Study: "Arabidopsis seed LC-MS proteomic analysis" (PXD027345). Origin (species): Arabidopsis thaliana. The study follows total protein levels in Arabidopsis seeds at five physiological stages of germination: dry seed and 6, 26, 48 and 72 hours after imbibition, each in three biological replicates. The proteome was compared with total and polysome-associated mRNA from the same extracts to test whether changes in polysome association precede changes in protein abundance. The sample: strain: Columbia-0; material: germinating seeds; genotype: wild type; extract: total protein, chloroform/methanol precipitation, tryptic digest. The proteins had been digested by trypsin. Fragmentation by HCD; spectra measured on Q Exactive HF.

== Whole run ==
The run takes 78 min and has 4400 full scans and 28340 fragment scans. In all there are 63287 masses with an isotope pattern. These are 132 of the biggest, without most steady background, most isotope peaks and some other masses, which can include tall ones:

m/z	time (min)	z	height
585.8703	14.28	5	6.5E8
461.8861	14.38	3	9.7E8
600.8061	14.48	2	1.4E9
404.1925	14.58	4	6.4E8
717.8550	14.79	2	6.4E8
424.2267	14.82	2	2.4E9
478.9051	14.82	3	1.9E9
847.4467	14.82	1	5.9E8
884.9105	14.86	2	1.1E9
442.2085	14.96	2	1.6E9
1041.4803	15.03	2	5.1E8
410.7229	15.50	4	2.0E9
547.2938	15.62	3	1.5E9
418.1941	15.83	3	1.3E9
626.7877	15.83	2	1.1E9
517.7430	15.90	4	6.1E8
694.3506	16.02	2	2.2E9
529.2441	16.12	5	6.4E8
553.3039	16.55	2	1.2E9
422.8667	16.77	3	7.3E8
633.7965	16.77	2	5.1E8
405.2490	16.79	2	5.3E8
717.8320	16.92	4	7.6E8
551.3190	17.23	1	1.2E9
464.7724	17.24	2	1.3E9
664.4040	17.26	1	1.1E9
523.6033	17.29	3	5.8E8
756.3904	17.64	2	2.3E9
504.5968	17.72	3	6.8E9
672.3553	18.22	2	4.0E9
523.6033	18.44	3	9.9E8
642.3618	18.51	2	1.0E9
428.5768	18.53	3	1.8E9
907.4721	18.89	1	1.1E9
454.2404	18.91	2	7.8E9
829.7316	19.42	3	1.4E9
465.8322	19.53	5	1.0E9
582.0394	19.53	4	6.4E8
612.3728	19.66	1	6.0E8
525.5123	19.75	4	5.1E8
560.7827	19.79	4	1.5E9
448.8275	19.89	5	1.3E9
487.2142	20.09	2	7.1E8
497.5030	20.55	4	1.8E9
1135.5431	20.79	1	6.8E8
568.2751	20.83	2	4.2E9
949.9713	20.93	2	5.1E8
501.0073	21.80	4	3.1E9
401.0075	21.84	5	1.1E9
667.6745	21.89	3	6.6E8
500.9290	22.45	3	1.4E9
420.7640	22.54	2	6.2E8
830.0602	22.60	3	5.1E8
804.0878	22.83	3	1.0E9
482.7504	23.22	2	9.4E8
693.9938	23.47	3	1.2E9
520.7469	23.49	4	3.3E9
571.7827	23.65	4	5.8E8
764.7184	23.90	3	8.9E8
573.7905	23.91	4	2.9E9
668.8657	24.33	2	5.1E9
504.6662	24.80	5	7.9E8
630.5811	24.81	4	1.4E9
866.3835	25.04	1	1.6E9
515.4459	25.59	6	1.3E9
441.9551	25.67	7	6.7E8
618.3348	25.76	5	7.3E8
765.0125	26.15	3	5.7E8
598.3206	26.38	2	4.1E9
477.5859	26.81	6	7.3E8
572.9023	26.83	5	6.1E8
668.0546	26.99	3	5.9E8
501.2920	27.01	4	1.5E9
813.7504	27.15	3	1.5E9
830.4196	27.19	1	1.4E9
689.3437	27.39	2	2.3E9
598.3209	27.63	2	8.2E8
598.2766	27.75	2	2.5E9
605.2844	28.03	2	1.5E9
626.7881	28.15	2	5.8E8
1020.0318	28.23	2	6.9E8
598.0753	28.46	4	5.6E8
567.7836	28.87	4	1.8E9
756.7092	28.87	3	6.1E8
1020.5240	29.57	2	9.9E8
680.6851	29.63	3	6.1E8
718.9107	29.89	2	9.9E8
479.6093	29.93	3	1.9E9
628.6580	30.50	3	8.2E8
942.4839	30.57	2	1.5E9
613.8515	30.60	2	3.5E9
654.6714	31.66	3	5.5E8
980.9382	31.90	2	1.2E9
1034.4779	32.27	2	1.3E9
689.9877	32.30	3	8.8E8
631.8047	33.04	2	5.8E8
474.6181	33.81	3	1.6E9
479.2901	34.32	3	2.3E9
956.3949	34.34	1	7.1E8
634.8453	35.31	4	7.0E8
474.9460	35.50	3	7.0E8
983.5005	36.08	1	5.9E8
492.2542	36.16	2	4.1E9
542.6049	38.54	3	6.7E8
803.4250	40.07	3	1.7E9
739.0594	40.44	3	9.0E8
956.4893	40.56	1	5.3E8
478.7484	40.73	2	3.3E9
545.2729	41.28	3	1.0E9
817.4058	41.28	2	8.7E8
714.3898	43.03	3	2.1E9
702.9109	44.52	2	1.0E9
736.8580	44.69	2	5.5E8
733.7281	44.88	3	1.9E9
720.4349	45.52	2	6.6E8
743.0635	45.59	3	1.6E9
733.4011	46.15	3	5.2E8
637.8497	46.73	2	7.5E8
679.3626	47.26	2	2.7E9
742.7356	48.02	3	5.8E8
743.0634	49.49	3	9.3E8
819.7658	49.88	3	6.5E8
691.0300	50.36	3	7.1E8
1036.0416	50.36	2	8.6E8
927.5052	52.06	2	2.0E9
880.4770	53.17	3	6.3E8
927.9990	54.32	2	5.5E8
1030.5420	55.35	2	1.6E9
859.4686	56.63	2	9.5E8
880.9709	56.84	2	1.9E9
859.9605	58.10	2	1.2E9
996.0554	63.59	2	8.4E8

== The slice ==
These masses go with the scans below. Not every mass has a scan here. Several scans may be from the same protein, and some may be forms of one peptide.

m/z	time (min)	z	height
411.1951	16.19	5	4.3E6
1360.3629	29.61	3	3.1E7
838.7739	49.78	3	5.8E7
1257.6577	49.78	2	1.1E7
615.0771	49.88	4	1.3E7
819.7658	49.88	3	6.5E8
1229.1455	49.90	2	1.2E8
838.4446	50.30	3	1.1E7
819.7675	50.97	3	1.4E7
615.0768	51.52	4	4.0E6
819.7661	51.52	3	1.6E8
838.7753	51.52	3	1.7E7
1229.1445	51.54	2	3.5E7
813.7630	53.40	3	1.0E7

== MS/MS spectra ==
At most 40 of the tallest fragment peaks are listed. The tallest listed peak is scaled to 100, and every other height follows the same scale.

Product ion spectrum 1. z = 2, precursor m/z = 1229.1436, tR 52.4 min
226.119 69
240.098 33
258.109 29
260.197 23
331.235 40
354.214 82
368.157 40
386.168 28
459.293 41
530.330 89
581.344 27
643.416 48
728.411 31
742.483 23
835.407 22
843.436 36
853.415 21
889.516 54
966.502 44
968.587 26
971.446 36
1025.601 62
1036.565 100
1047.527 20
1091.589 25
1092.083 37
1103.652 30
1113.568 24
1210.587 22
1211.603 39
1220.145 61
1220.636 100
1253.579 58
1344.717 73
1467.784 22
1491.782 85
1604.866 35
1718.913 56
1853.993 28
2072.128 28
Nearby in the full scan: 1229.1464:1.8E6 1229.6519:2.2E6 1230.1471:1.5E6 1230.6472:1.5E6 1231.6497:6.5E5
Ion assignments: 226.12 internal-QP; 240.10 b2-H2O; 258.11 b2; 260.20 y2; 331.24 y3; 354.21 internal-PQK; 368.16 b3-H2O; 386.17 b3; 459.29 y4; 530.33 y5; 581.34 internal-PQKNI; 643.42 y6; 728.41 internal-PQKNIF; 742.48 y7; 835.41 b7-H2O; 853.42 b7; 966.50 b8; 968.59 y9; 1025.60 y10; 1036.57 y19^2+; 1091.59 y20-H2O^2+; 1092.08 y20-NH3^2+; 1113.57 b9; 1210.59 b10-H2O; 1220.15 parent-H2O^2+; 1220.64 parent-NH3^2+; 1344.72 y13; 1491.78 y14; 1604.87 y15; 1718.91 y16; 2072.13 y19
Sequence: EQQPQKNIFN[Deamidated]GFGPEVIAQALK (95%)
Protein: 12S seed storage protein CRA1 (CRA1, P15455)

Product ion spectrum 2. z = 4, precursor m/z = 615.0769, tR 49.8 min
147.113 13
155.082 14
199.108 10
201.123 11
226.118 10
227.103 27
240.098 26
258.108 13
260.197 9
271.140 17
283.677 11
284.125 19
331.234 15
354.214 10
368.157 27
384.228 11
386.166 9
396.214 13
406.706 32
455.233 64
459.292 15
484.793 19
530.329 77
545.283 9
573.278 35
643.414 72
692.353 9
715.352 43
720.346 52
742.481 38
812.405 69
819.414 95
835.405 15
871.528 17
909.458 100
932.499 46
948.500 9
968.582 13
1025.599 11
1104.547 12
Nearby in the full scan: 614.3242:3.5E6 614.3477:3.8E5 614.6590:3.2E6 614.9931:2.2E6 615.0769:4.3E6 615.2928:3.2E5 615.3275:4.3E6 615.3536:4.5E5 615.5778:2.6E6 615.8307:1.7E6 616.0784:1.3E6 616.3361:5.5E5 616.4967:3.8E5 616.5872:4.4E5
The same neutral mass as scan 1, in a different charge state, but 3 min earlier. The peaks in common include that scan's y2, y3, y4, y5, y6, y7, y9 and y10.
Ion assignments: 147.11 y1; 240.10 b2-H2O; 258.11 b2; 260.20 y2; 271.14 internal-AQA; 284.13 internal-GPE; 331.23 y3; 354.21 internal-PQK; 368.16 b3-H2O; 386.17 b3; 459.29 y4; 484.79 y9^2+; 530.33 y5; 643.41 y6; 742.48 y7; 835.41 b7-H2O; 871.53 y8; 968.58 y9; 1025.60 y10
Sequence: EQQPQKNIFN[Deamidated]GFGPEVIAQALK (90%)
Protein: 12S seed storage protein CRA1 (CRA1, P15455)

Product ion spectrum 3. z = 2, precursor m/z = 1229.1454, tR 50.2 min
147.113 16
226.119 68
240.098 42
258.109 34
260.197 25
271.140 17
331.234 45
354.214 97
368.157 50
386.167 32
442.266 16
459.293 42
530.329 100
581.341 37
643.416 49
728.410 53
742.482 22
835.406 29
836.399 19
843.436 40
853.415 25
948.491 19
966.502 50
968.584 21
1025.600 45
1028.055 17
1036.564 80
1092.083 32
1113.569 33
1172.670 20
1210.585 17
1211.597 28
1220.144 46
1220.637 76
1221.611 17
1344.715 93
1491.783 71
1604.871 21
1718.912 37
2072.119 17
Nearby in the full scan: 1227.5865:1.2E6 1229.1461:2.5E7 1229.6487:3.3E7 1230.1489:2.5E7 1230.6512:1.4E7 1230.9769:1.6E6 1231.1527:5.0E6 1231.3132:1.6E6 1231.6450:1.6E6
The same neutral mass as scan 2, at another charge and at about the same time. Shared peaks include that scan's y2, y3, y4, y5, y6, y7, y9 and y10.
Ion assignments: 147.11 y1; 226.12 internal-QP; 240.10 b2-H2O; 258.11 b2; 260.20 y2; 271.14 internal-AQA; 331.23 y3; 354.21 internal-PQK; 368.16 b3-H2O; 386.17 b3; 442.27 y4-NH3; 459.29 y4; 530.33 y5; 581.34 internal-PQKNI; 643.42 y6; 728.41 internal-PQKNIF; 742.48 y7; 835.41 b7-H2O; 853.42 b7; 948.49 b8-H2O; 966.50 b8; 968.58 y9; 1025.60 y10; 1028.06 y19-NH3^2+; 1036.56 y19^2+; 1092.08 y20-NH3^2+; 1113.57 b9; 1172.67 y11; 1210.59 b10-H2O; 1220.14 parent-H2O^2+; 1220.64 parent-NH3^2+; 1344.72 y13; 1491.78 y14; 1604.87 y15; 1718.91 y16; 2072.12 y19
Sequence: EQQPQKNIFN[Deamidated]GFGPEVIAQALK (95%)
Protein: 12S seed storage protein CRA1 (CRA1, P15455)

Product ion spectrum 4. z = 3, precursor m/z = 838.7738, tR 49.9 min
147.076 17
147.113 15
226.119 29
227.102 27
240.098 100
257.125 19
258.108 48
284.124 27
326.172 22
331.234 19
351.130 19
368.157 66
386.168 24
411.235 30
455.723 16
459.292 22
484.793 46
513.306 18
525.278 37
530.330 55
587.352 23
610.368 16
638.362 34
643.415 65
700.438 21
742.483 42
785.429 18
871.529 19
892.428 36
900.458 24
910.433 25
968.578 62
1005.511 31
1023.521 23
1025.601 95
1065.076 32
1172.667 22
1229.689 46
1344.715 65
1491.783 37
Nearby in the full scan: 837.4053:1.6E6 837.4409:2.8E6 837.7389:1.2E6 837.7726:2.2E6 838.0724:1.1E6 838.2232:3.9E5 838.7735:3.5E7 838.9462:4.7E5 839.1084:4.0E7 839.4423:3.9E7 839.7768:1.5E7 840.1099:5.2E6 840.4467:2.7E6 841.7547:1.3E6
Against scan 2, this peptide measures about 57.02 Da heavier. The peaks in common include that scan's y4, y5, y6, y7, y8, y9, y9^2+ and y10.
Ion assignments: 147.11 y1; 226.12 internal-QP; 227.10 internal-PE; 240.10 b2-H2O; 257.13 internal-QQ; 258.11 b2; 284.12 internal-GPE; 326.17 internal-PEV; 331.23 y3; 368.16 b3-H2O; 386.17 b3; 459.29 y4; 484.79 y9^2+; 513.31 y10^2+; 530.33 y5; 643.42 y6; 742.48 y7; 871.53 y8; 968.58 y9; 1025.60 y10; 1065.08 y19^2+; 1172.67 y11; 1229.69 y12
Sequence: EQQPQK[Carboxymethyl]NIFNGFGPEVIAQALK (65%)
Protein: 12S seed storage protein CRA1 (CRA1, P15455), if the peptide is right

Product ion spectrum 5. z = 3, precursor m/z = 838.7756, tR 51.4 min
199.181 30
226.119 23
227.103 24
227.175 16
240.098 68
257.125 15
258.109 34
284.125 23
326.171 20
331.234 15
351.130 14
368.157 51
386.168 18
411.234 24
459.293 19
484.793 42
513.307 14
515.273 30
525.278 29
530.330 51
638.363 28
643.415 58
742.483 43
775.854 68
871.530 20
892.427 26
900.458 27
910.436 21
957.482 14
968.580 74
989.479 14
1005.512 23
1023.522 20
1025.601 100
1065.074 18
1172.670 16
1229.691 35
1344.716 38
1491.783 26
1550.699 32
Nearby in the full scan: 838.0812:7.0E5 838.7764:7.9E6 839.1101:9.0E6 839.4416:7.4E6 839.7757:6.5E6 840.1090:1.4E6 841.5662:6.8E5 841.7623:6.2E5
Compared with scan 2, this peptide measures about 57.03 Da heavier. Shared peaks include scan 2's y4, y5, y6, y7, y8, y9, y9^2+ and y10.
Ion assignments: 226.12 internal-QP; 227.10 internal-PE; 240.10 b2-H2O; 257.13 internal-QQ; 258.11 b2; 284.13 internal-GPE; 326.17 internal-PEV; 331.23 y3; 368.16 b3-H2O; 386.17 b3; 459.29 y4; 484.79 y9^2+; 513.31 y10^2+; 530.33 y5; 643.42 y6; 742.48 y7; 871.53 y8; 968.58 y9; 1025.60 y10; 1065.07 y19^2+; 1172.67 y11; 1229.69 y12
Sequence: EQQPQK[Carboxymethyl]NIFNGFGPEVIAQALK (65%)
Protein: 12S seed storage protein CRA1 (CRA1, P15455), if the peptide is right

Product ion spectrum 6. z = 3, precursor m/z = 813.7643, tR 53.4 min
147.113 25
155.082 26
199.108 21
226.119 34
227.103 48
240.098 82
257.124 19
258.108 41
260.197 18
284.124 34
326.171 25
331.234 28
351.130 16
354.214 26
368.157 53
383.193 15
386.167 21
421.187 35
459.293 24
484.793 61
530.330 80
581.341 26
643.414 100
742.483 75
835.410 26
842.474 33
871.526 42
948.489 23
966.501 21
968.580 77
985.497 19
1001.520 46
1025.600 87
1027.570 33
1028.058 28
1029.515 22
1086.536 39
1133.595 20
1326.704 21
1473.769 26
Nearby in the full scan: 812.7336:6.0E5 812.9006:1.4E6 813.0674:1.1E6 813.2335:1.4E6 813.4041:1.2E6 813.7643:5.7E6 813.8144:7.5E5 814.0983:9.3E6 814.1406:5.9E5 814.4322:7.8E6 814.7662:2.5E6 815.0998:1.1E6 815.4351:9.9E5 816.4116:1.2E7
Against scan 1, this peptide measures about 18.00 Da lighter. Recurring here: scan 1's y2, y3, y4, y5, y6, y7, y9 and y10. Shifted by that mass: that scan's y13 to 1326.70, y14 to 1473.77.
Ion assignments: 147.11 y1; 155.08 internal-GP; 199.11 internal-PE-CO; 226.12 internal-QP; 227.10 internal-PE; 240.10 b2-H2O; 257.12 internal-QQ; 258.11 b2; 260.20 y2; 284.12 internal-GPE; 326.17 internal-PEV; 331.23 y3; 354.21 internal-PQK; 368.16 b3-H2O; 383.19 internal-GPEV; 386.17 b3; 459.29 y4; 484.79 y9^2+; 530.33 y5; 581.34 internal-PQKNI; 643.41 y6; 742.48 y7; 835.41 b7-H2O; 871.53 y8; 948.49 b8-H2O; 966.50 b8; 968.58 y9; 1025.60 y10; 1326.70 y13; 1473.77 y14
Sequence: EQQPQKNIFN[Ammonia-loss]GFGPEVIAQALK (70%)
Protein: 12S seed storage protein CRA1 (CRA1, P15455), if the peptide is right

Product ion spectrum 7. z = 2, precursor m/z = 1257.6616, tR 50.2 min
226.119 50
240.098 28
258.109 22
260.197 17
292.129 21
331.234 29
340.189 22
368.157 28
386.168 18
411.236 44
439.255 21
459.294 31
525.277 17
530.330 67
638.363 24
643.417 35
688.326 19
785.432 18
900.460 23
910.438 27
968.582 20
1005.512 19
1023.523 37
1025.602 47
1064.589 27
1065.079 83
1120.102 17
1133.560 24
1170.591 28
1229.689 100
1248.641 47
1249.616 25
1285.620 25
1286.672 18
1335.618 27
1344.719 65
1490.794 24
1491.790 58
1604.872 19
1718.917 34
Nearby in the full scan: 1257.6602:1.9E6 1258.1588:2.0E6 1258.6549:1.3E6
Relative to scan 2, the neutral mass is about 57.03 Da heavier. Recurring here: that scan's b3, y2, y3, y4, y5, y6, y9 and y10.
Ion assignments: 226.12 internal-QP; 240.10 b2-H2O; 258.11 b2; 260.20 y2; 331.23 y3; 368.16 b3-H2O; 386.17 b3; 439.26 internal-PEVI; 459.29 y4; 530.33 y5; 643.42 y6; 968.58 y9; 1025.60 y10; 1065.08 y19^2+; 1120.10 y20-H2O^2+; 1229.69 y12; 1248.64 parent-H2O^2+; 1285.62 b10; 1490.79 y14
Sequence: EQQPQK[Carboxymethyl]NIFNGFGPEVIAQALK (70%)
Protein: 12S seed storage protein CRA1 (CRA1, P15455), if the peptide is right

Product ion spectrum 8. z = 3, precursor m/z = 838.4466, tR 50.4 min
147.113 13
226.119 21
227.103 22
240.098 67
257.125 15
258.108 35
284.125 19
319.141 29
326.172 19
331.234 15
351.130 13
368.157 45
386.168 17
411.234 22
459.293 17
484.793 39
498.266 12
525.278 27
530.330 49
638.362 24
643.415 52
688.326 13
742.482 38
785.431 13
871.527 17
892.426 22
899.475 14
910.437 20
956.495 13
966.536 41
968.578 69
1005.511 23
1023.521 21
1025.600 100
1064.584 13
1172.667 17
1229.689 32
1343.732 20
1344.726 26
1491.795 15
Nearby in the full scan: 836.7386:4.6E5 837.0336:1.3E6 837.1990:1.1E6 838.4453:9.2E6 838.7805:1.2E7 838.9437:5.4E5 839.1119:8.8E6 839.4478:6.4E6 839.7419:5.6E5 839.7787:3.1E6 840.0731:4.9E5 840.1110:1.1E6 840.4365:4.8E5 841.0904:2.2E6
Against scan 2, the neutral mass is about 56.04 Da heavier. Recurring here: that scan's y4, y5, y6, y7, y8, y9, y9^2+ and y10.
Ion assignments: 147.11 y1; 226.12 internal-QP; 227.10 internal-PE; 240.10 b2-H2O; 257.13 internal-QQ; 258.11 b2; 284.13 internal-GPE; 319.14 internal-FNG; 326.17 internal-PEV; 331.23 y3; 368.16 b3-H2O; 386.17 b3; 411.23 internal-PQK[Carbamidomethyl]; 459.29 y4; 484.79 y9^2+; 525.28 internal-PQK[Carbamidomethyl]N; 530.33 y5; 638.36 internal-PQK[Carbamidomethyl]NI; 643.42 y6; 742.48 y7; 785.43 internal-PQK[Carbamidomethyl]NIF; 871.53 y8; 892.43 b7-H2O; 910.44 b7; 968.58 y9; 1005.51 b8-H2O; 1023.52 b8; 1025.60 y10; 1064.58 y19^2+; 1172.67 y11; 1229.69 y12; 1343.73 y13; 1344.73 y13 13C
Sequence: EQQPQK[Carbamidomethyl]NIFNGFGPEVIAQALK (70%)
Protein: 12S seed storage protein CRA1 (CRA1, P15455), if the peptide is right

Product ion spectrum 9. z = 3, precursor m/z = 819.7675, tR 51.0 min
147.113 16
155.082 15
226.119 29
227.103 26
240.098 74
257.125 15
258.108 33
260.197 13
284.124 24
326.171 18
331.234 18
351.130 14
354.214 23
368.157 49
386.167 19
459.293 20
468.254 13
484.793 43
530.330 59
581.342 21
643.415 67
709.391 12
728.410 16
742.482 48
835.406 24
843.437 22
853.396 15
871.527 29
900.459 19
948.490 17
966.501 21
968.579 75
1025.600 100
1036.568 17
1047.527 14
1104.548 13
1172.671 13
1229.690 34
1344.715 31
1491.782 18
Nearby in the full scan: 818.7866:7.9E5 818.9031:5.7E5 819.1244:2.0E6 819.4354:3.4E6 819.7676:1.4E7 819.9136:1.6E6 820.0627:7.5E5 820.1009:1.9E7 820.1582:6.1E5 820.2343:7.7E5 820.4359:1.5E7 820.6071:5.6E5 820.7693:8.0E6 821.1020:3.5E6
The same neutral mass as scan 2, at another charge. Recurring here: scan 2's y4, y5, y6, y7, y8, y9, y9^2+ and y10.
Ion assignments: 147.11 y1; 155.08 internal-GP; 226.12 internal-QP; 227.10 internal-PE; 240.10 b2-H2O; 257.13 internal-QQ; 258.11 b2; 260.20 y2; 284.12 internal-GPE; 326.17 internal-PEV; 331.23 y3; 354.21 internal-PQK; 368.16 b3-H2O; 386.17 b3; 459.29 y4; 468.25 internal-PQKN; 484.79 y9^2+; 530.33 y5; 581.34 internal-PQKNI; 643.42 y6; 728.41 internal-PQKNIF; 742.48 y7; 835.41 b7-H2O; 871.53 y8; 948.49 b8-H2O; 966.50 b8; 968.58 y9; 1025.60 y10; 1036.57 y19^2+; 1172.67 y11; 1229.69 y12; 1344.72 y13; 1491.78 y14
Sequence: EQQPQKNIFN[Deamidated]GFGPEVIAQALK (99%)
Protein: 12S seed storage protein CRA1 (CRA1, P15455)

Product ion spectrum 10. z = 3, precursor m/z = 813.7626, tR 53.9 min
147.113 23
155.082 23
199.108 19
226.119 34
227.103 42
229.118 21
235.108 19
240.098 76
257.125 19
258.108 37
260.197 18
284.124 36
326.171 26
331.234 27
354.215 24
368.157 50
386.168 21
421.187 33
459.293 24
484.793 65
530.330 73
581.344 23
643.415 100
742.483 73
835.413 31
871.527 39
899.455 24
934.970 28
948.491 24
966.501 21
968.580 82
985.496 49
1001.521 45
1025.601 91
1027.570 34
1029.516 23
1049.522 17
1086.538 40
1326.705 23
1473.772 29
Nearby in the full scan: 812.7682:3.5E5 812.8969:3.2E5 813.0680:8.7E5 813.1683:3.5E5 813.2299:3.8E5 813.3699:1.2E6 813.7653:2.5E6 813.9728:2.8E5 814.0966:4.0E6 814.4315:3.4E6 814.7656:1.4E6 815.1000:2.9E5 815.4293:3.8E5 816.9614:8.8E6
Relative to scan 1, this peptide measures about 18.01 Da lighter. Recurring here: that scan's y2, y3, y4, y5, y6, y7, y9 and y10. Moved by the same mass: that scan's y13 to 1326.71, y14 to 1473.77.
Ion assignments: 147.11 y1; 155.08 internal-GP; 199.11 internal-PE-CO; 226.12 internal-QP; 227.10 internal-PE; 229.12 internal-EV; 240.10 b2-H2O; 257.13 internal-QQ; 258.11 b2; 260.20 y2; 284.12 internal-GPE; 326.17 internal-PEV; 331.23 y3; 354.22 internal-PQK; 368.16 b3-H2O; 386.17 b3; 459.29 y4; 484.79 y9^2+; 530.33 y5; 581.34 internal-PQKNI; 643.42 y6; 742.48 y7; 835.41 b7-H2O; 871.53 y8; 948.49 b8-H2O; 966.50 b8; 968.58 y9; 1025.60 y10; 1326.71 y13; 1473.77 y14
Sequence: EQQPQKNIFN[Ammonia-loss]GFGPEVIAQALK (70%)
Protein: 12S seed storage protein CRA1 (CRA1, P15455), if the peptide is right

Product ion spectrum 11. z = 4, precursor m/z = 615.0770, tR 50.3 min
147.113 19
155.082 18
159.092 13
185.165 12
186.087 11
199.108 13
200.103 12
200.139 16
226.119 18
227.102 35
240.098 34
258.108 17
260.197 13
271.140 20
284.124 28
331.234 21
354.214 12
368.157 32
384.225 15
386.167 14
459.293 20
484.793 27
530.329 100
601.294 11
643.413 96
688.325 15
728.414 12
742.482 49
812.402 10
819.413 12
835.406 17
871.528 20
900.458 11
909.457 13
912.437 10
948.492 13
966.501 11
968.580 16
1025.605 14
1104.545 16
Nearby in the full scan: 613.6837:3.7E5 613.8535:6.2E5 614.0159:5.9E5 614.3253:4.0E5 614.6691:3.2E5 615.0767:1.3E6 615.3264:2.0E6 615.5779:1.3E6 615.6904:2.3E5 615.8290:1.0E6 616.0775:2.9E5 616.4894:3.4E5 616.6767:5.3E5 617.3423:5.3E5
The same precursor as scan 2. Recurring here: scan 2's y4, y5, y6, y7, y8, y9, y9^2+ and y10.
Ion assignments: 147.11 y1; 155.08 internal-GP; 199.11 internal-PE-CO; 200.10 internal-AQ; 226.12 internal-QP; 227.10 internal-PE; 240.10 b2-H2O; 258.11 b2; 260.20 y2; 271.14 internal-AQA; 284.12 internal-GPE; 331.23 y3; 354.21 internal-PQK; 368.16 b3-H2O; 384.23 internal-IAQA; 386.17 b3; 459.29 y4; 484.79 y9^2+; 530.33 y5; 643.41 y6; 728.41 internal-PQKNIF; 742.48 y7; 835.41 b7-H2O; 871.53 y8; 948.49 b8-H2O; 966.50 b8; 968.58 y9; 1025.61 y10
Sequence: EQQPQKNIFN[Deamidated]GFGPEVIAQALK (90%)
Protein: 12S seed storage protein CRA1 (CRA1, P15455)

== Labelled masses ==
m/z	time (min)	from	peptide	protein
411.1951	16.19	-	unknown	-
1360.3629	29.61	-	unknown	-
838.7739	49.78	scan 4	EQQPQK[Carboxymethyl]NIFNGFGPEVIAQALK (uncertain)	CRA1, if the peptide is right
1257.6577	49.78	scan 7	EQQPQK[Carboxymethyl]NIFNGFGPEVIAQALK (uncertain)	CRA1, if the peptide is right
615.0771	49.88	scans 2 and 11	EQQPQKNIFN[Deamidated]GFGPEVIAQALK	CRA1
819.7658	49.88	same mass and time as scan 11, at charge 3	EQQPQKNIFN[Deamidated]GFGPEVIAQALK	CRA1
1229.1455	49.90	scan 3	EQQPQKNIFN[Deamidated]GFGPEVIAQALK	CRA1
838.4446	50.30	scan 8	EQQPQK[Carbamidomethyl]NIFNGFGPEVIAQALK (uncertain)	CRA1, if the peptide is right
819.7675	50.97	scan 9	EQQPQKNIFN[Deamidated]GFGPEVIAQALK	CRA1
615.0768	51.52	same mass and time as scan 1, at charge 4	EQQPQKNIFN[Deamidated]GFGPEVIAQALK	CRA1
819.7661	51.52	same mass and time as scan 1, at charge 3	EQQPQKNIFN[Deamidated]GFGPEVIAQALK	CRA1
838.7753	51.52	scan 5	EQQPQK[Carboxymethyl]NIFNGFGPEVIAQALK (uncertain)	CRA1, if the peptide is right
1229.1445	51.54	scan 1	EQQPQKNIFN[Deamidated]GFGPEVIAQALK	CRA1
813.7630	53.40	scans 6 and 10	EQQPQKNIFN[Ammonia-loss]GFGPEVIAQALK (uncertain)	CRA1, if the peptide is right